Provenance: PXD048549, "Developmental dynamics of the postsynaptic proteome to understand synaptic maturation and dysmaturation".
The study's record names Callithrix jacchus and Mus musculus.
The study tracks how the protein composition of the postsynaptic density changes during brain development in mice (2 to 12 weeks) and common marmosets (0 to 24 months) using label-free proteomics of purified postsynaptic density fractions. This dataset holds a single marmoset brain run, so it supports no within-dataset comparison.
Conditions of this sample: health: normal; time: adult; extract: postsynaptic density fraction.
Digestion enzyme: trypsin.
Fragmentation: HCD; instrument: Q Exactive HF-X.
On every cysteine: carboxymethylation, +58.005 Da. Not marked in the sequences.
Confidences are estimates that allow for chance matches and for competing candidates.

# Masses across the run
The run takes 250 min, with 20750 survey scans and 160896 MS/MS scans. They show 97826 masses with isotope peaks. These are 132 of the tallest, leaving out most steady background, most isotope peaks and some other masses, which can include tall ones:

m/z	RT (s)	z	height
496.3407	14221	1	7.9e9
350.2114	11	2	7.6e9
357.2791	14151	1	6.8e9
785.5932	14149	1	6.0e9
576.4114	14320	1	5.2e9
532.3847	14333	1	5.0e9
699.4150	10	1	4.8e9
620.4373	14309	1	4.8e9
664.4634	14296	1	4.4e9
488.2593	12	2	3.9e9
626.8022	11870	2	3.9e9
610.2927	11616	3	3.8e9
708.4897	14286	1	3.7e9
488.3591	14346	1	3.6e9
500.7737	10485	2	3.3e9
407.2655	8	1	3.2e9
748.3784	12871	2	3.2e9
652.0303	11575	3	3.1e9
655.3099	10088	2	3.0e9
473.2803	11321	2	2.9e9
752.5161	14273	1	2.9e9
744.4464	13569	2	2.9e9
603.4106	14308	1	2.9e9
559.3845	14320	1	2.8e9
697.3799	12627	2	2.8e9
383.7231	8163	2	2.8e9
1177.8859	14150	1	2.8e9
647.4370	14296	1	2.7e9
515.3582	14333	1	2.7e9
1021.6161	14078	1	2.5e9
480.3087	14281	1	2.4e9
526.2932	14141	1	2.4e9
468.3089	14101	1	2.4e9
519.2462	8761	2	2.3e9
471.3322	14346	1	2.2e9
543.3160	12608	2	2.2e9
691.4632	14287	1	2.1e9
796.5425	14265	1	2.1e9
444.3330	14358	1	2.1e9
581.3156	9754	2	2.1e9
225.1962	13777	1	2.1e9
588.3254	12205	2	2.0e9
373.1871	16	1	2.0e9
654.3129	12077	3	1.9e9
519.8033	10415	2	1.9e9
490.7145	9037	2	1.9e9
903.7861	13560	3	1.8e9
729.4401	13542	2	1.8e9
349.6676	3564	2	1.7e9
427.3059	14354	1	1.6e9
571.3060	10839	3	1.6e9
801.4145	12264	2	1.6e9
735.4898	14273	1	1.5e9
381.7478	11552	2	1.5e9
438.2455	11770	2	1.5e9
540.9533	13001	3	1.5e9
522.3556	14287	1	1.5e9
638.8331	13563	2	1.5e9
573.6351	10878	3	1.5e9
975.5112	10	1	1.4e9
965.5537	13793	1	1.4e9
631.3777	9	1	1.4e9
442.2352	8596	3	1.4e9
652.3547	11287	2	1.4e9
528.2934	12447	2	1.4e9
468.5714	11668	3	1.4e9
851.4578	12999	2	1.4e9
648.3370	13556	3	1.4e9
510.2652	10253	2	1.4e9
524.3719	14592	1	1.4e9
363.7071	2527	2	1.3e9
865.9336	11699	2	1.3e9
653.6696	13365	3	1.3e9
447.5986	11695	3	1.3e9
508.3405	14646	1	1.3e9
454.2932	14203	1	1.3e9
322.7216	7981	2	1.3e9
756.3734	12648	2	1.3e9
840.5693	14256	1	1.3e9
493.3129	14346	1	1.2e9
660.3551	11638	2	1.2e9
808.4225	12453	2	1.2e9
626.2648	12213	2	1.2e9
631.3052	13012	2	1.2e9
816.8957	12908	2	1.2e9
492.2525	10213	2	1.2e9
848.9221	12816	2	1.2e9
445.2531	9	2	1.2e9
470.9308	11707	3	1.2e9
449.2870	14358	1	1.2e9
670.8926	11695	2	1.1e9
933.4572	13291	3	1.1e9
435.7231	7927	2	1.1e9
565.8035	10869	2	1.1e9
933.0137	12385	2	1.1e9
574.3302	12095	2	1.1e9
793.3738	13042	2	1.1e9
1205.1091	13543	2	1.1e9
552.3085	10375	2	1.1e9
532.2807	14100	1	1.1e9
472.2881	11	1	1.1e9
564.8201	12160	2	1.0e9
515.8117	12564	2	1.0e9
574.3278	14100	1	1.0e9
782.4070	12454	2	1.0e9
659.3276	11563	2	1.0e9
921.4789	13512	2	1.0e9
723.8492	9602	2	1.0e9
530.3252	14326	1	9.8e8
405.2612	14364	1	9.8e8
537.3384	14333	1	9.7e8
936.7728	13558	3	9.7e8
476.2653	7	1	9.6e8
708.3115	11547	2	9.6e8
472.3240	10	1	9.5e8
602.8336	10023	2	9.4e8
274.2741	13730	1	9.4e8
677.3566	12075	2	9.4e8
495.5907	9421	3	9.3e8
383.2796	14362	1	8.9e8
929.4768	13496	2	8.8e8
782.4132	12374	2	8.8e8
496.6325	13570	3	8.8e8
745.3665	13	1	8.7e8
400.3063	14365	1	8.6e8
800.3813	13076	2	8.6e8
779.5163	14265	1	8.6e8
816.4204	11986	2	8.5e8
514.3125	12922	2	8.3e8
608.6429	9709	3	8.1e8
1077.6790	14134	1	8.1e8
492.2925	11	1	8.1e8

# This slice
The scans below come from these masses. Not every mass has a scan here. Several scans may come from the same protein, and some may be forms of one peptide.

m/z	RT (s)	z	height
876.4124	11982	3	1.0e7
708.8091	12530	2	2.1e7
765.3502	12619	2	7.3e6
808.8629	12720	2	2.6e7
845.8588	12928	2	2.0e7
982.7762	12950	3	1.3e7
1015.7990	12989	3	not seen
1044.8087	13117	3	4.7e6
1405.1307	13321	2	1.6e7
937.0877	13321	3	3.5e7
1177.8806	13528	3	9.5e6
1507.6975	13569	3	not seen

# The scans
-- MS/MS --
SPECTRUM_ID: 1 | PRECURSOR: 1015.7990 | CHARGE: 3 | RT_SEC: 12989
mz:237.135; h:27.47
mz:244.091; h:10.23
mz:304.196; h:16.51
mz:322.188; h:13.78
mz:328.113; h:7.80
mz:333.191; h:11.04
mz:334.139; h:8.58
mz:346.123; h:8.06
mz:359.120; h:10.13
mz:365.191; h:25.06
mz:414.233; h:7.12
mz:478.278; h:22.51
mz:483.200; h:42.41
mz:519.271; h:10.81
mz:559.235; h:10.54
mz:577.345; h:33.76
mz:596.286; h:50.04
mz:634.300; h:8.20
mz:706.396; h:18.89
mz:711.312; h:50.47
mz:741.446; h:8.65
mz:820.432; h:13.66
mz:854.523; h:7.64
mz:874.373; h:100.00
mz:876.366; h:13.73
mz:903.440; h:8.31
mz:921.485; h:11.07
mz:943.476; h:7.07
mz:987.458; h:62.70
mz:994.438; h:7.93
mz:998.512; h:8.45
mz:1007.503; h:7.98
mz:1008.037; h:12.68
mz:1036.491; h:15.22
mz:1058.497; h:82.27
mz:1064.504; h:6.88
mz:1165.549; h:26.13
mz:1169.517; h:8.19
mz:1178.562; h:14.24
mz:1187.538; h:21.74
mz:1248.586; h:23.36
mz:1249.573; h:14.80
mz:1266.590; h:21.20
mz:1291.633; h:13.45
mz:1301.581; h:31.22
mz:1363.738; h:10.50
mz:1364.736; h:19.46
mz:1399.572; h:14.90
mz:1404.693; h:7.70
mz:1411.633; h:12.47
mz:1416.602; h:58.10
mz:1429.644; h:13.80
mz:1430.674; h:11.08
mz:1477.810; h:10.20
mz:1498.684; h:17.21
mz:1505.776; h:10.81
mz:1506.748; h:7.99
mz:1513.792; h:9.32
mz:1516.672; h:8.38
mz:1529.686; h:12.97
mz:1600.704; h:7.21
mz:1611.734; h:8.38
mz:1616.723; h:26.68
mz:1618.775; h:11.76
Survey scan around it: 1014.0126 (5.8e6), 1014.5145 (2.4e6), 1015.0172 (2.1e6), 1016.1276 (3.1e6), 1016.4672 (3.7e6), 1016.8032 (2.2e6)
Peaks accounted for: 237.135 (b2) | 244.091 (int EN) | 322.188 (y2) | 328.113 (int TDE-H2O) | 346.123 (int TDE) | 359.120 (int DNE) | 365.191 (b3) | 478.278 (b4) | 483.200 (y3) | 577.345 (b5) | 596.286 (y4) | 706.396 (b6) | 711.312 (y5) | 820.432 (b7) | 874.373 (y6) | 921.485 (b8) | 987.458 (y7) | 994.438 (b17++) | 1036.491 (b9) | 1058.497 (y8) | 1165.549 (b10) | 1169.517 (y9-H2O) | 1187.538 (y9) | 1248.586 (b11-H2O) | 1249.573 (b11-NH3) | 1266.590 (b11) | 1301.581 (y10) | 1399.572 (y11-NH3) | 1411.633 (b12-H2O) | 1416.602 (y11) | 1429.644 (b12) | 1498.684 (b13-H2O) | 1516.672 (b13) | 1529.686 (y12) | 1616.723 (y13)
Assignment: VHQLVENTDETYSIDNEALYDICFR, 99%
Source protein: Tubulin beta chain (TUBB2B, A0A8I3WLG8)

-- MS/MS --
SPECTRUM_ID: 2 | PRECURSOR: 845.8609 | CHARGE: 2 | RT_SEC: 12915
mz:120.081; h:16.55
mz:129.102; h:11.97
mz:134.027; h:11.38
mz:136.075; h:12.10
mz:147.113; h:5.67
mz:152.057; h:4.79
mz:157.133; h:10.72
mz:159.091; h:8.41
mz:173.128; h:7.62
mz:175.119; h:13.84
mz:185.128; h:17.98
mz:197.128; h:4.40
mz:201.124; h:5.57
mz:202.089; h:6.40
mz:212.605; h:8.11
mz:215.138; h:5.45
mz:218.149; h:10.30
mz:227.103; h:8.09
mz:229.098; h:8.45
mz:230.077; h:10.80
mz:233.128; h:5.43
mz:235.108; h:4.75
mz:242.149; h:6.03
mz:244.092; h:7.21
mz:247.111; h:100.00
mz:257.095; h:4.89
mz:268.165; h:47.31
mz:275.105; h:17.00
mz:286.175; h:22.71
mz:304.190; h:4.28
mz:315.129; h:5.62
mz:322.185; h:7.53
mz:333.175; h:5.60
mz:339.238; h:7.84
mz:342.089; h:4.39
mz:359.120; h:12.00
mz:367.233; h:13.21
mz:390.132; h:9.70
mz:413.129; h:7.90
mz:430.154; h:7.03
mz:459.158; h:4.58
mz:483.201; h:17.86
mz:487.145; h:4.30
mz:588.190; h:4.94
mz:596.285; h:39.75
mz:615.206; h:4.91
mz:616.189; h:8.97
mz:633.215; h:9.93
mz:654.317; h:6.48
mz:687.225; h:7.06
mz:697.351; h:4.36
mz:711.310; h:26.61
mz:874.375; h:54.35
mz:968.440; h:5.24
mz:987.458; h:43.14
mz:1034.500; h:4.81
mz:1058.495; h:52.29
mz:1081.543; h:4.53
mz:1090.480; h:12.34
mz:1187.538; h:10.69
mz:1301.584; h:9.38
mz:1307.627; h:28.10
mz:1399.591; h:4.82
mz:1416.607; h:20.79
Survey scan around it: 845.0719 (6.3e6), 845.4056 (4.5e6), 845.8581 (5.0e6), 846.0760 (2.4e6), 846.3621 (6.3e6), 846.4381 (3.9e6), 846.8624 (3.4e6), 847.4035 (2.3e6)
Peaks accounted for: 120.081 (imm. F) | 134.027 (a1) | 136.075 (imm. Y) | 157.133 (int AL-CO) | 175.119 (y1) | 185.128 (int AL) | 230.077 (int DN) | 244.092 (int NE) | 247.111 (a2) | 257.095 (b2-H2O) | 275.105 (b2) | 315.129 (int NEA) | 322.185 (y2) | 359.120 (int DNE) | 390.132 (b3) | 430.154 (int DNEA) | 483.201 (y3) | 487.145 (b4-NH3) | 596.285 (y4) | 615.206 (b5-H2O) | 616.189 (b5-NH3) | 633.215 (b5) | 687.225 (b6-NH3) | 711.310 (y5) | 874.375 (y6) | 987.458 (y7) | 1058.495 (y8) | 1187.538 (y9) | 1301.584 (y10) | 1399.591 (y11-NH3) | 1416.607 (y11)
Assignment: CIDNEALYDICFR, 99%
Source protein: Tubulin beta chain (TUBB2B, A0A8I3WLG8) (or a close relative)

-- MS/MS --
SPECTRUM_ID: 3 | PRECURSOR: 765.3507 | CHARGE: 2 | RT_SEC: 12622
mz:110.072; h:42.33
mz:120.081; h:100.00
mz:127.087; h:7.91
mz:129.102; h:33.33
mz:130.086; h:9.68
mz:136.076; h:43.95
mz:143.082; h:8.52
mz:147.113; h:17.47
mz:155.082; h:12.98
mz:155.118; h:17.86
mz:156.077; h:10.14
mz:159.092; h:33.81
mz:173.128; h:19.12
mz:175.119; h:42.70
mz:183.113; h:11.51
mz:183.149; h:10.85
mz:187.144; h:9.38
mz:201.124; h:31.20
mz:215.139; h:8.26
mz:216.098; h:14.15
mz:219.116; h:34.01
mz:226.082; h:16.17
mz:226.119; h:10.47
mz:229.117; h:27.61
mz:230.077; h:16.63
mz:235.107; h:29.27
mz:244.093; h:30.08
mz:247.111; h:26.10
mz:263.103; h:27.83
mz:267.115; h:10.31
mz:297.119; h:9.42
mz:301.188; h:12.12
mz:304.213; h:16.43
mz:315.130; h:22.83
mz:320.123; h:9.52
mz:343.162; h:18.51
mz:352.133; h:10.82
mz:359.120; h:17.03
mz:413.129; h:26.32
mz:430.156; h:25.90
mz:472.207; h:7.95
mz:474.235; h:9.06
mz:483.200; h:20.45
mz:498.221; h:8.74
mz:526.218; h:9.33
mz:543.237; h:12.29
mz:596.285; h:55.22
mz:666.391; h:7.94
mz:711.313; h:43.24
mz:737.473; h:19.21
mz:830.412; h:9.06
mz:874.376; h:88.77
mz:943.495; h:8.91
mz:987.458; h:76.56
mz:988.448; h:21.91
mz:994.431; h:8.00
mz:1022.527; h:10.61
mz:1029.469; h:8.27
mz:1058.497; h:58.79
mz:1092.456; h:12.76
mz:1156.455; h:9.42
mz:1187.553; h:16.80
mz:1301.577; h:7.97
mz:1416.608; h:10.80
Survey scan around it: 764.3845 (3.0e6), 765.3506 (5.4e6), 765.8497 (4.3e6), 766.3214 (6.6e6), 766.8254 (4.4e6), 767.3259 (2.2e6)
Relative to scan 2, this peptide measures about 161.02 Da lighter. Shared peaks include that scan's y4, y5, y6, y7, y8, y9, y10 and y11. Moved by the same mass: scan 2's b3 to 229.117 (b2 here), b5 to 472.207 (b4 here).
Peaks accounted for: 120.081 (imm. F) | 136.076 (imm. Y) | 175.119 (y1) | 201.124 (a2) | 216.098 (int NE-CO) | 226.082 (int NE-H2O) | 229.117 (b2) | 230.077 (int DN) | 244.093 (int NE) | 297.119 (int NEA-H2O) | 315.130 (int NEA) | 343.162 (b3) | 359.120 (int DNE) | 430.156 (int DNEA) | 472.207 (b4) | 483.200 (y3) | 526.218 (b5-NH3) | 543.237 (b5) | 596.285 (y4) | 711.313 (y5) | 874.376 (y6) | 987.458 (y7) | 1058.497 (y8) | 1187.553 (y9) | 1301.577 (y10) | 1416.608 (y11)
Assignment: IDNEALYDICFR, 99%
Source protein: Tubulin beta chain (TUBB2B, A0A8I3WLG8) (or a close relative)

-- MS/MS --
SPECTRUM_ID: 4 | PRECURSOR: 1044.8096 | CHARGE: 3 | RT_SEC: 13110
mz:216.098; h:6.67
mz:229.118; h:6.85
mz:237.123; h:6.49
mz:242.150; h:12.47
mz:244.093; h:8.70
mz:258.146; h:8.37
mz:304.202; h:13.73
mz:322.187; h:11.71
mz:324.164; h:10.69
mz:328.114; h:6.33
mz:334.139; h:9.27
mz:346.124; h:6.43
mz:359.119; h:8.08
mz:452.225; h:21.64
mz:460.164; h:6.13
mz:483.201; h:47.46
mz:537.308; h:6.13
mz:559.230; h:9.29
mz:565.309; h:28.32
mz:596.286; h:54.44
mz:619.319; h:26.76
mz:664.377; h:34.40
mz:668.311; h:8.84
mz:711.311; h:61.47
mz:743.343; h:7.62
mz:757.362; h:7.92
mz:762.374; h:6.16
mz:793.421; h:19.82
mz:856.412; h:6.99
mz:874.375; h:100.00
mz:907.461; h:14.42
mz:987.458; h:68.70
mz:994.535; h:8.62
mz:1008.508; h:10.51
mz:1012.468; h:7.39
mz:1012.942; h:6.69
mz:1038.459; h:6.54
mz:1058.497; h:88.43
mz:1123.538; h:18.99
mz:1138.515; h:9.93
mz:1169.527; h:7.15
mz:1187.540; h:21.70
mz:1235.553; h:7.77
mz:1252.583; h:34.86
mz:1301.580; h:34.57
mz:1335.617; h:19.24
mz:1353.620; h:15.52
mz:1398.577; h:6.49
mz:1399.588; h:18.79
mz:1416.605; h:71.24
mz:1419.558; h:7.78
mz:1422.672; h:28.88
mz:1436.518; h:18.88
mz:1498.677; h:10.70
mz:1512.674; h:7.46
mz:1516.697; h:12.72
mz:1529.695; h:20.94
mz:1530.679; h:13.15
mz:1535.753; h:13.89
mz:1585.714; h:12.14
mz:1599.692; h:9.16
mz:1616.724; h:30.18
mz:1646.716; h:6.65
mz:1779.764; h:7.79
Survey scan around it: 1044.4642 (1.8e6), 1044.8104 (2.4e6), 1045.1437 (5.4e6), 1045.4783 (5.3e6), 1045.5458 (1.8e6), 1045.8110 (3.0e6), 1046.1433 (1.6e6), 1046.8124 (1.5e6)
Relative to scan 1, this peptide measures about 87.03 Da heavier. Recurring here: that scan's y6, y7, y8, y9, y10, y11, y12 and y13. Shifted by that mass: scan 1's b2 to 324.164 (b3 here), b3 to 452.225 (b4 here), b4 to 565.309 (b5 here), b5 to 664.377 (b6 here), b6 to 793.421 (b7 here).
Peaks accounted for: 216.098 (int NT) | 229.118 (int VE) | 242.150 (int QL) | 244.093 (int EN) | 322.187 (y2) | 324.164 (b3) | 328.114 (int TDE-H2O) | 346.124 (int TDE) | 359.119 (int DNE) | 452.225 (b4) | 460.164 (int ENTD) | 483.201 (y3) | 565.309 (b5) | 596.286 (y4) | 664.377 (b6) | 668.311 (b12-H2O++) | 711.311 (y5) | 793.421 (b7) | 874.375 (y6) | 907.461 (b8) | 987.458 (y7) | 1008.508 (b9) | 1058.497 (y8) | 1123.538 (b10) | 1169.527 (y9-H2O) | 1187.540 (y9) | 1235.553 (b11-NH3) | 1252.583 (b11) | 1301.580 (y10) | 1335.617 (b12-H2O) | 1353.620 (b12) | 1399.588 (y11-NH3) | 1416.605 (y11) | 1498.677 (b13-H2O) | 1512.674 (y12-NH3) | 1516.697 (b13) | 1529.695 (y12) | 1585.714 (b14-H2O) | 1599.692 (y13-NH3) | 1616.724 (y13)
Assignment: SVHQLVENTDETYSIDNEALYDICFR, 99%
Source protein: Tubulin beta chain (TUBB2B, A0A8I3WLG8)

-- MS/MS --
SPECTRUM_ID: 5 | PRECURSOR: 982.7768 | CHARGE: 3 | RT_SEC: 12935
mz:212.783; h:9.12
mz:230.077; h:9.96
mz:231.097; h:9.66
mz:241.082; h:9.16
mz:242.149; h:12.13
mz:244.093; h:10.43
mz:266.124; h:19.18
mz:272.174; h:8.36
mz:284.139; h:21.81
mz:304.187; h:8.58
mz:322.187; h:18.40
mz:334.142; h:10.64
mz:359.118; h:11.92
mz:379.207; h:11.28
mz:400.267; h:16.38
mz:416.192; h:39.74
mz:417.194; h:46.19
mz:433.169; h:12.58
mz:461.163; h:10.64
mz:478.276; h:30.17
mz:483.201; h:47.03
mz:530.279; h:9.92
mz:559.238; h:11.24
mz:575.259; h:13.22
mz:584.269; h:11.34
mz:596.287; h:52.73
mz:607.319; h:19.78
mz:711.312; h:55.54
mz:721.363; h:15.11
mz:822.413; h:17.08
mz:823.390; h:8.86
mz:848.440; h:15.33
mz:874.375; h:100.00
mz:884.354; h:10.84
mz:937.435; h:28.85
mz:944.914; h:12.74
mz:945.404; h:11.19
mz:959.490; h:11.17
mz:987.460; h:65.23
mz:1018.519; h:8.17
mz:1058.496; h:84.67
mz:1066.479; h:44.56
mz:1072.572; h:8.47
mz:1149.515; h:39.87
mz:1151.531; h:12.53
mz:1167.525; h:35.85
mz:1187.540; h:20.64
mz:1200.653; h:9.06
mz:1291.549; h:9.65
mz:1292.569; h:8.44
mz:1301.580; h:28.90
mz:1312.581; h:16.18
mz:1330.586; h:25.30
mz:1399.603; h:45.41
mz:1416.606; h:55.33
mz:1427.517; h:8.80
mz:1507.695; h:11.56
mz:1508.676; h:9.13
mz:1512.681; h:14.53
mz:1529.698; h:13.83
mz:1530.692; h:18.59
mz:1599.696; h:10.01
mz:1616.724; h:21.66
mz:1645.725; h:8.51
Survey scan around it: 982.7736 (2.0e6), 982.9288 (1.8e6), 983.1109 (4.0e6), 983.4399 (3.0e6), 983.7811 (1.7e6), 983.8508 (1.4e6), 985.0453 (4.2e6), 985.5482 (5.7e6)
Compared with scan 1, this peptide measures about 99.07 Da lighter. Shared peaks include that scan's y6, y7, y8, y9, y10, y11, y12 and y13. Shifted by that mass: scan 1's b3 to 266.124 (b2 here), b4 to 379.207 (b3 here), b5 to 478.276 (b4 here), b6 to 607.319 (b5 here), b7 to 721.363 (b6 here).
Peaks accounted for: 230.077 (int DN) | 231.097 (int ET) | 242.149 (int QL) | 244.093 (int EN) | 266.124 (b2) | 322.187 (y2) | 359.118 (int DNE) | 379.207 (b3) | 478.276 (b4) | 483.201 (y3) | 575.259 (b10-H2O++) | 584.269 (b10++) | 596.287 (y4) | 607.319 (b5) | 711.312 (y5) | 721.363 (b6) | 822.413 (b7) | 874.375 (y6) | 937.435 (b8) | 944.914 (b16++) | 987.460 (y7) | 1058.496 (y8) | 1066.479 (b9) | 1149.515 (b10-H2O) | 1167.525 (b10) | 1187.540 (y9) | 1301.580 (y10) | 1312.581 (b11-H2O) | 1330.586 (b11) | 1399.603 (b12-H2O) | 1416.606 (y11) | 1512.681 (b13-H2O) | 1529.698 (y12) | 1530.692 (b13) | 1599.696 (y13-NH3) | 1616.724 (y13) | 1645.725 (b14)
Assignment: HQLVENTDETYSIDNEALYDICFR, 99%
Source protein: Tubulin beta chain (TUBB2B, A0A8I3WLG8)

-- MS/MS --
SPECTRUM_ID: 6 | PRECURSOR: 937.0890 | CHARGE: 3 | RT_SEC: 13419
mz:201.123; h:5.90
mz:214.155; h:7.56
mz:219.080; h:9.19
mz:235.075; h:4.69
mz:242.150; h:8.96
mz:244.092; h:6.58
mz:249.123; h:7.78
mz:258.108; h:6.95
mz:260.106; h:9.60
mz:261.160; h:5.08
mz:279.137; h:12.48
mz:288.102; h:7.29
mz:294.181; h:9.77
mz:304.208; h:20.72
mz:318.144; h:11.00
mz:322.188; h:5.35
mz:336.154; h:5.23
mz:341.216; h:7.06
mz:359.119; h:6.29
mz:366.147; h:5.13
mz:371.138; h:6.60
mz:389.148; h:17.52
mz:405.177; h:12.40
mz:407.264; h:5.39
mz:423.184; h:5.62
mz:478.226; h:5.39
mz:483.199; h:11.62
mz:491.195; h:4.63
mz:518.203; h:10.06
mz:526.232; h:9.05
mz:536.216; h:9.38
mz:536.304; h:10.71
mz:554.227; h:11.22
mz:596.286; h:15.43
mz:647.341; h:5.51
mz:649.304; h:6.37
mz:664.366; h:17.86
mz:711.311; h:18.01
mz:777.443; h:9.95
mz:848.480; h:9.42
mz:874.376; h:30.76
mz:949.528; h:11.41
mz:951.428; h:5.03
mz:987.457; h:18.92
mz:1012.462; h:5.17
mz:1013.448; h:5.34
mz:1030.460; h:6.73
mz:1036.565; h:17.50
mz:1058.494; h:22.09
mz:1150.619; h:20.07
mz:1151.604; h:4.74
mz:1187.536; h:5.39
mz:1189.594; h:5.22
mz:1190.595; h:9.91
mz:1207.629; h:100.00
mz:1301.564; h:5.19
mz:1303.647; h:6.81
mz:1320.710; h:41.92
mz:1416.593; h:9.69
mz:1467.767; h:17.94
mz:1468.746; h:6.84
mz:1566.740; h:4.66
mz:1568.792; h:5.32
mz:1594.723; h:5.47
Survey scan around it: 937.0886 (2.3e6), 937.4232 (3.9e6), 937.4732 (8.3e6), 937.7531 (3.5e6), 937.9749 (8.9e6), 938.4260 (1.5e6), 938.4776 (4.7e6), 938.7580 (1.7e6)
Against scan 5, the neutral mass is about 137.06 Da lighter. Shared peaks include that scan's y4, y5, y6, y7, y8, y9, y10 and y11. Shifted by that mass: scan 5's b3 to 242.150 (b2 here), b4 to 341.216 (b3 here), b10 to 1030.460 (b9 here).
Peaks accounted for: 214.155 (a2) | 242.150 (b2) | 322.188 (y2) | 341.216 (b3) | 359.119 (int DNE) | 483.199 (y3) | 596.286 (y4) | 711.311 (y5) | 874.376 (y6) | 987.457 (y7) | 1012.462 (b9-H2O) | 1013.448 (b9-NH3) | 1030.460 (b9) | 1058.494 (y8) | 1187.536 (y9) | 1301.564 (y10) | 1416.593 (y11)
Assignment: QLVENTDETYSIDNEALYDICFR, 99%
Source protein: Tubulin beta chain (TUBB2B, A0A8I3WLG8)

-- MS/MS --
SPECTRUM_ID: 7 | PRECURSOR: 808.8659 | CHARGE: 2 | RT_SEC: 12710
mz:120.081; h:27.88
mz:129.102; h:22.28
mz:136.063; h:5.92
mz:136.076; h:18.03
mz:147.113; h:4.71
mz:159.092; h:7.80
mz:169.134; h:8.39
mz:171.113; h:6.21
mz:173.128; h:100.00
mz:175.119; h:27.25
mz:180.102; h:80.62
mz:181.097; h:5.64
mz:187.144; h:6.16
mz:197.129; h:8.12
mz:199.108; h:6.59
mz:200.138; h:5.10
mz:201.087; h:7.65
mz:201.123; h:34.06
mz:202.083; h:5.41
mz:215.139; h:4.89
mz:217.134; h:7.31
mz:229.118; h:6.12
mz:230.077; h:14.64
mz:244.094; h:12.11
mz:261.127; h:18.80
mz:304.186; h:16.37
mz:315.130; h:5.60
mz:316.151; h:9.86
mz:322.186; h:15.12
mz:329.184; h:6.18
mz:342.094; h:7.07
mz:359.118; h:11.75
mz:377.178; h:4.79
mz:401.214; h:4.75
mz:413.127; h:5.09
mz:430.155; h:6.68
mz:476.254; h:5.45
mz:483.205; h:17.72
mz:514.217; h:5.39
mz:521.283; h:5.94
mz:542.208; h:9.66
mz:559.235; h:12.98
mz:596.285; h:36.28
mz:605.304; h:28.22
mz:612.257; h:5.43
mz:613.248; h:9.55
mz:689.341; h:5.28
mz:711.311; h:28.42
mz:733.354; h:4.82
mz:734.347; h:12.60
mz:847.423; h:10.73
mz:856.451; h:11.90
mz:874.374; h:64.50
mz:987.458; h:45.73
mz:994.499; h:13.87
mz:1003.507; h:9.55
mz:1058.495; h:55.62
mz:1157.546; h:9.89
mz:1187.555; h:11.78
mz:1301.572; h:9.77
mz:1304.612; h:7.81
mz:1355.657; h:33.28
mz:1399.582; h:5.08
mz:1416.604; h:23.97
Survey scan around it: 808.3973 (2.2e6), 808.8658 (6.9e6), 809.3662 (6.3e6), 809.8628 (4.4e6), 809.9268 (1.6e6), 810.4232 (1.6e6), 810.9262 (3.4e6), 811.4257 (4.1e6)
Relative to scan 3, this peptide measures about 87.03 Da heavier. Shared peaks include that scan's y3, y4, y5, y6, y7, y8, y10 and y11. Shifted by that mass: scan 3's b2 to 316.151 (b3 here), b4 to 559.235 (b5 here).
Peaks accounted for: 120.081 (imm. F) | 136.076 (imm. Y) | 173.128 (a2) | 175.119 (y1) | 201.087 (int EA) | 201.123 (b2) | 202.083 (int DN-CO) | 229.118 (int ID) | 230.077 (int DN) | 244.094 (int NE) | 315.130 (int NEA) | 316.151 (b3) | 322.186 (y2) | 359.118 (int DNE) | 430.155 (int DNEA) | 483.205 (y3) | 542.208 (b5-NH3) | 559.235 (b5) | 596.285 (y4) | 612.257 (b6-H2O) | 613.248 (b6-NH3) | 711.311 (y5) | 874.374 (y6) | 987.458 (y7) | 1058.495 (y8) | 1301.572 (y10) | 1399.582 (y11-NH3) | 1416.604 (y11)
Assignment: SIDNEALYDICFR, 99%
Source protein: Tubulin beta chain (TUBB2B, A0A8I3WLG8)

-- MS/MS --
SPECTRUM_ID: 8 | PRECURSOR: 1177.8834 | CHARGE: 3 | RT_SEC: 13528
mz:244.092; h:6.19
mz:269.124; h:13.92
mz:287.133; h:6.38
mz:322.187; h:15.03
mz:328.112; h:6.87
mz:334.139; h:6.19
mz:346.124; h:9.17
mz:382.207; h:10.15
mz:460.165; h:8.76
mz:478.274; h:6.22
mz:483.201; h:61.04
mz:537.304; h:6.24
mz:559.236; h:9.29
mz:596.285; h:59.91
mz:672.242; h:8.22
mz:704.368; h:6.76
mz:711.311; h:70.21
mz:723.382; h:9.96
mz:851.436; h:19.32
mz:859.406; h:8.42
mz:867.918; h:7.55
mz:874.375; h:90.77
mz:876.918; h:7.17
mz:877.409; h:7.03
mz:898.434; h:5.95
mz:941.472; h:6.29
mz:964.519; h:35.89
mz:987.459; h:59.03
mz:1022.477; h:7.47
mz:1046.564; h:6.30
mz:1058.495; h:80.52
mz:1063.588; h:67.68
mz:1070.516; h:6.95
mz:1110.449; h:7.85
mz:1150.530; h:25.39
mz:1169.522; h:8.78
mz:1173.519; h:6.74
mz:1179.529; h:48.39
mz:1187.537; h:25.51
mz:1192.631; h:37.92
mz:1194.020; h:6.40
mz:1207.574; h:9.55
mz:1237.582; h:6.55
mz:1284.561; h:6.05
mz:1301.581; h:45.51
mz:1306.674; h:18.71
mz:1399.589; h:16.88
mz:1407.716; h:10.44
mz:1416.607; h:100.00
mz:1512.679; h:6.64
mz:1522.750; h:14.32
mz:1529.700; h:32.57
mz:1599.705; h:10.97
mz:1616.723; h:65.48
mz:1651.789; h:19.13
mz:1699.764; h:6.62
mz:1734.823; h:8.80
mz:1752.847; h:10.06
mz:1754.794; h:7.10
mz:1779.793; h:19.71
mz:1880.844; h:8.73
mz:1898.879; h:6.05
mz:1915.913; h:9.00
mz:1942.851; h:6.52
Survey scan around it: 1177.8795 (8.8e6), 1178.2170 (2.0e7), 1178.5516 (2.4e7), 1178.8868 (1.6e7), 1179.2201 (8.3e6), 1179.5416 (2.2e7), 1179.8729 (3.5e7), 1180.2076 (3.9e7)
Against scan 4, the neutral mass is about 399.22 Da heavier. Shared peaks include that scan's y6, y7, y8, y9, y10, y11, y12 and y13. Moved by the same mass: that scan's b3 to 723.382 (b7 here), b4 to 851.436 (b8 here), b5 to 964.519 (b9 here), b6 to 1063.588 (b10 here), b7 to 1192.631 (b11 here).
Peaks accounted for: 244.092 (int EN) | 269.124 (b3-H2O) | 287.133 (b3) | 322.187 (y2) | 328.112 (int TDE-H2O) | 346.124 (int TDE) | 382.207 (b4-H2O) | 460.165 (int ENTD) | 478.274 (int VHQL) | 483.201 (y3) | 596.285 (y4) | 704.368 (b13++) | 711.311 (y5) | 723.382 (b7) | 851.436 (b8) | 867.918 (b16-H2O++) | 874.375 (y6) | 876.918 (b16++) | 964.519 (b9) | 987.459 (y7) | 1046.564 (b10-NH3) | 1058.495 (y8) | 1063.588 (b10) | 1169.522 (y9-H2O) | 1187.537 (y9) | 1192.631 (b11) | 1284.561 (y21++) | 1301.581 (y10) | 1306.674 (b12) | 1399.589 (y11-NH3) | 1407.716 (b13) | 1416.607 (y11) | 1512.679 (y12-NH3) | 1522.750 (b14) | 1529.700 (y12) | 1599.705 (y13-NH3) | 1616.723 (y13) | 1651.789 (b15) | 1734.823 (b16-H2O) | 1752.847 (b16) | 1779.793 (y14) | 1880.844 (y15) | 1898.879 (b17-NH3) | 1915.913 (b17)
Assignment: NATLSVHQLVENTDETYSIDNEALYDICFR, 99%
Source protein: Tubulin beta chain (TUBB2B, A0A8I3WLG8)

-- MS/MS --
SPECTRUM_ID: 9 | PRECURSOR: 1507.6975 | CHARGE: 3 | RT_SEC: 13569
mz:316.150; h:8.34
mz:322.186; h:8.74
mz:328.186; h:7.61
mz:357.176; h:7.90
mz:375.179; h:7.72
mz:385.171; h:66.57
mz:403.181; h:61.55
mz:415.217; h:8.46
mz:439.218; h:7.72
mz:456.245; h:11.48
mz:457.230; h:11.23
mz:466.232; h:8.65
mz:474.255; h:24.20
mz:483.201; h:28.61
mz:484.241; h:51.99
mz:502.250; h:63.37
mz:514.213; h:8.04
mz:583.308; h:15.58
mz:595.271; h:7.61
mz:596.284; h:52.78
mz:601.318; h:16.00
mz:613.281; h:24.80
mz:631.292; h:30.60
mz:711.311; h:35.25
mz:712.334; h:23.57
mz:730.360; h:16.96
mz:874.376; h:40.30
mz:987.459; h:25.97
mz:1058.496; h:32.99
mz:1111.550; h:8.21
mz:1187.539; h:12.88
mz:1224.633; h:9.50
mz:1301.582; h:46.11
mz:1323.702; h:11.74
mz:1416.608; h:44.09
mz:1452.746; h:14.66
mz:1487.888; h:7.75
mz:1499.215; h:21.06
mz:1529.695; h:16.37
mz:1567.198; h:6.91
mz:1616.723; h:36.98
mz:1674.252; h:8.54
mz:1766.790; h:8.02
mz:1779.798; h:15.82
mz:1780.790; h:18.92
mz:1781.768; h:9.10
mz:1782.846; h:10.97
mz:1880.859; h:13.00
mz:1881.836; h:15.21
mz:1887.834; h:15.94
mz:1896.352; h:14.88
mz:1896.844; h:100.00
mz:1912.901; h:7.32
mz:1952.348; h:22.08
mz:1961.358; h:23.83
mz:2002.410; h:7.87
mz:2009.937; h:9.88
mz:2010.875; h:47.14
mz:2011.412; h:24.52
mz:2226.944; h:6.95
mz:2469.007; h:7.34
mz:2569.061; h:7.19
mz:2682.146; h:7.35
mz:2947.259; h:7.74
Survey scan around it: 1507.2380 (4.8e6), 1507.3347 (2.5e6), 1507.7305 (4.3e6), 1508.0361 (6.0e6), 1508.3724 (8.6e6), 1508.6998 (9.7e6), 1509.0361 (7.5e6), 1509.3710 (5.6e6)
Against scan 8, the neutral mass is about 989.44 Da heavier. Shared peaks include scan 8's y7, y8, y9, y10, y11, y12, y13 and y14.
Peaks accounted for: 316.150 (int DTV) | 322.186 (y2) | 328.186 (int VVE) | 385.171 (b4-H2O) | 403.181 (b4) | 415.217 (int DTVV) | 456.245 (int LVEN) | 474.255 (a5) | 483.201 (y3) | 484.241 (b5-H2O) | 502.250 (b5) | 583.308 (b6-H2O) | 596.284 (y4) | 601.318 (b6) | 711.311 (y5) | 730.360 (b7) | 874.376 (y6) | 987.459 (y7) | 1058.496 (y8) | 1187.539 (y9) | 1301.582 (y10) | 1416.608 (y11) | 1529.695 (y12) | 1616.723 (y13) | 1779.798 (y14) | 1780.790 (y14 M+1)
Assignment: VSDTVVEPYNATLSVHQLVENTDETYSIDNEALYDICFR, 99%
Source protein: Tubulin beta chain (TUBB2B, A0A8I3WLG8)

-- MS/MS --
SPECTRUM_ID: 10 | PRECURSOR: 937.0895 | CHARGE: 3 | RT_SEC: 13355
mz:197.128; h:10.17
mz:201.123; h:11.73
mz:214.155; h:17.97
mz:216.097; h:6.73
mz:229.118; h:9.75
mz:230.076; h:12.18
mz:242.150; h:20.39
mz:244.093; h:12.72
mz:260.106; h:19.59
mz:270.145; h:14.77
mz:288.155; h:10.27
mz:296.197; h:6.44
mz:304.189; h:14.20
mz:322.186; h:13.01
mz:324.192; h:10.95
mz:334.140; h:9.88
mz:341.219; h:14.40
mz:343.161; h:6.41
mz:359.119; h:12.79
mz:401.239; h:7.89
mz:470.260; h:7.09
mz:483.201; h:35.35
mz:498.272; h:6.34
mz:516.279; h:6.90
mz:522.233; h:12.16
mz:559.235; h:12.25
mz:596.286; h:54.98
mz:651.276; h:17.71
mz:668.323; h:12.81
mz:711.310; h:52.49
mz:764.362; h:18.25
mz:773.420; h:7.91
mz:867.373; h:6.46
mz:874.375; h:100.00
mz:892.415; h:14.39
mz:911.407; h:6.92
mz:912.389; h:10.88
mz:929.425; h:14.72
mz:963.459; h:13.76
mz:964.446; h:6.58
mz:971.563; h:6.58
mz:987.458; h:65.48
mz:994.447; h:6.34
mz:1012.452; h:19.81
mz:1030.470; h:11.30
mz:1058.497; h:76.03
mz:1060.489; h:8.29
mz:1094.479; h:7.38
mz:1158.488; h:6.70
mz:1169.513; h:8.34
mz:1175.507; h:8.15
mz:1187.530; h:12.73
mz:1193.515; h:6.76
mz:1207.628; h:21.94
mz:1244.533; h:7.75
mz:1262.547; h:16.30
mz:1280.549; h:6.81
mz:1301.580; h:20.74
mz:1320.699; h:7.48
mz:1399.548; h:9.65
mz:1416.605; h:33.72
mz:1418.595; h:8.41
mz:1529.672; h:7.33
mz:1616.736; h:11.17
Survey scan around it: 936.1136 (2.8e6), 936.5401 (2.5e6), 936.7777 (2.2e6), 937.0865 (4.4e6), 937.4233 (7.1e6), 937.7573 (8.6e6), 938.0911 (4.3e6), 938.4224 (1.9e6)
Same precursor as scan 6. Shared peaks include that scan's y4, y5, y6, y7, y8, y9, y10 and y11.
Peaks accounted for: 201.123 (int SI) | 214.155 (a2) | 216.097 (int NT) | 229.118 (int VE) | 230.076 (int DN) | 242.150 (b2) | 244.093 (int EN) | 322.186 (y2) | 324.192 (b3-NH3) | 341.219 (b3) | 343.161 (int VEN) | 359.119 (int DNE) | 470.260 (b4) | 483.201 (y3) | 596.286 (y4) | 668.323 (b6-NH3) | 711.310 (y5) | 874.375 (y6) | 911.407 (b8-H2O) | 912.389 (b8-NH3) | 929.425 (b8) | 987.458 (y7) | 1012.452 (b9-H2O) | 1030.470 (b9) | 1058.497 (y8) | 1169.513 (y9-H2O) | 1175.507 (b10-H2O) | 1187.530 (y9) | 1193.515 (b10) | 1262.547 (b11-H2O) | 1280.549 (b11) | 1301.580 (y10) | 1416.605 (y11) | 1616.736 (y13)
Assignment: QLVENTDETYSIDNEALYDICFR, 99%
Source protein: Tubulin beta chain (TUBB2B, A0A8I3WLG8)

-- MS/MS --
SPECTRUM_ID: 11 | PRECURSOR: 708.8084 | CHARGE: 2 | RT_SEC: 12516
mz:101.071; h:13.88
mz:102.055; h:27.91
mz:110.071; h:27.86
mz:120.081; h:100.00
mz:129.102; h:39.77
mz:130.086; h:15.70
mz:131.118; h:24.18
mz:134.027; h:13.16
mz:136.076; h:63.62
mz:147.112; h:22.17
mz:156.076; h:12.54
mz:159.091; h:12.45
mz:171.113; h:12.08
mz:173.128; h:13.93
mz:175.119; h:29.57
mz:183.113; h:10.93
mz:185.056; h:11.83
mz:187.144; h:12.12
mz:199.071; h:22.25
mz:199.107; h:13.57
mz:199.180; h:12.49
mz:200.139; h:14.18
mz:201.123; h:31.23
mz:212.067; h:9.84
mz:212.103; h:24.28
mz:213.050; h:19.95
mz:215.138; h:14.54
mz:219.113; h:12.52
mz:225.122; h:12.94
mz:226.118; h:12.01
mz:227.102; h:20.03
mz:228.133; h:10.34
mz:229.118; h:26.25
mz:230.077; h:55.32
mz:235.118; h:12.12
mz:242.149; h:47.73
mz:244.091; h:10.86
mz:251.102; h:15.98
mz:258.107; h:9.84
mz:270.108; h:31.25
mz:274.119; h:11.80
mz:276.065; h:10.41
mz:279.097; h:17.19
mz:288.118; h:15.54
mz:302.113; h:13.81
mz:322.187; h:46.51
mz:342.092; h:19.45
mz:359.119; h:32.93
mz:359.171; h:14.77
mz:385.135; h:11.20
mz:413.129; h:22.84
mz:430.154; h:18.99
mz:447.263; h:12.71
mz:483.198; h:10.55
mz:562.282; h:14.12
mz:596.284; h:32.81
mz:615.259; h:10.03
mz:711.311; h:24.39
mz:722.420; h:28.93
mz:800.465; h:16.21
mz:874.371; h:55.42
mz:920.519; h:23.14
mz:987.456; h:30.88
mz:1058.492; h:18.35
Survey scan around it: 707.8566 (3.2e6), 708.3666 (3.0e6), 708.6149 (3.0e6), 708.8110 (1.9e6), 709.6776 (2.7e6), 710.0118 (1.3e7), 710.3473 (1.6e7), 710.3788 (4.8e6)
Relative to scan 3, this peptide measures about 113.08 Da lighter. The peaks in common include that scan's y1, y3, y4, y5, y6, y7 and y8. Shifted by that mass: scan 3's b3 to 230.077 (b2 here), b4 to 359.119 (b3 here), b5 to 430.154 (b4 here).
Peaks accounted for: 102.055 (imm. E) | 120.081 (imm. F) | 136.076 (imm. Y) | 175.119 (y1) | 201.123 (int DI-CO) | 212.067 (b2-H2O) | 213.050 (b2-NH3) | 229.118 (int DI) | 230.077 (b2) | 244.091 (int NE) | 251.102 (int YD-CO) | 279.097 (int YD) | 322.187 (y2) | 342.092 (b3-NH3) | 359.119 (b3) | 413.129 (b4-NH3) | 430.154 (b4) | 483.198 (y3) | 596.284 (y4) | 711.311 (y5) | 874.371 (y6) | 987.456 (y7) | 1058.492 (y8)
Assignment: DNEALYDICFR, 99%
Source protein: Tubulin beta chain (TUBB2B, A0A8I3WLG8) (or a close relative)

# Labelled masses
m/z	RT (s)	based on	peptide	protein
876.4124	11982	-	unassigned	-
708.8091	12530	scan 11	DNEALYDICFR	TUBB2B (or a close relative)
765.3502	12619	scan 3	IDNEALYDICFR	TUBB2B (or a close relative)
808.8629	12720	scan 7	SIDNEALYDICFR	TUBB2B
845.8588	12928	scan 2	CIDNEALYDICFR	TUBB2B (or a close relative)
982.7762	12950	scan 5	HQLVENTDETYSIDNEALYDICFR	TUBB2B
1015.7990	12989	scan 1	VHQLVENTDETYSIDNEALYDICFR	TUBB2B
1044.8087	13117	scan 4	SVHQLVENTDETYSIDNEALYDICFR	TUBB2B
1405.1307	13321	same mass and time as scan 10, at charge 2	QLVENTDETYSIDNEALYDICFR	TUBB2B
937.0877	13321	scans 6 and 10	QLVENTDETYSIDNEALYDICFR	TUBB2B
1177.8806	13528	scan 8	NATLSVHQLVENTDETYSIDNEALYDICFR	TUBB2B
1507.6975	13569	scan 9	VSDTVVEPYNATLSVHQLVENTDETYSIDNEALYDICFR	TUBB2B

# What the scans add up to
- Scans 1, 2, 3, 4, 5, 6, 7, 8, 9, 10 and 11: 10 peptides of Tubulin beta chain (TUBB2B, A0A8I3WLG8). These scans cover residues 201-213 and 229-267 of its 499 residues. 3 of the peptides could also come from a close relative.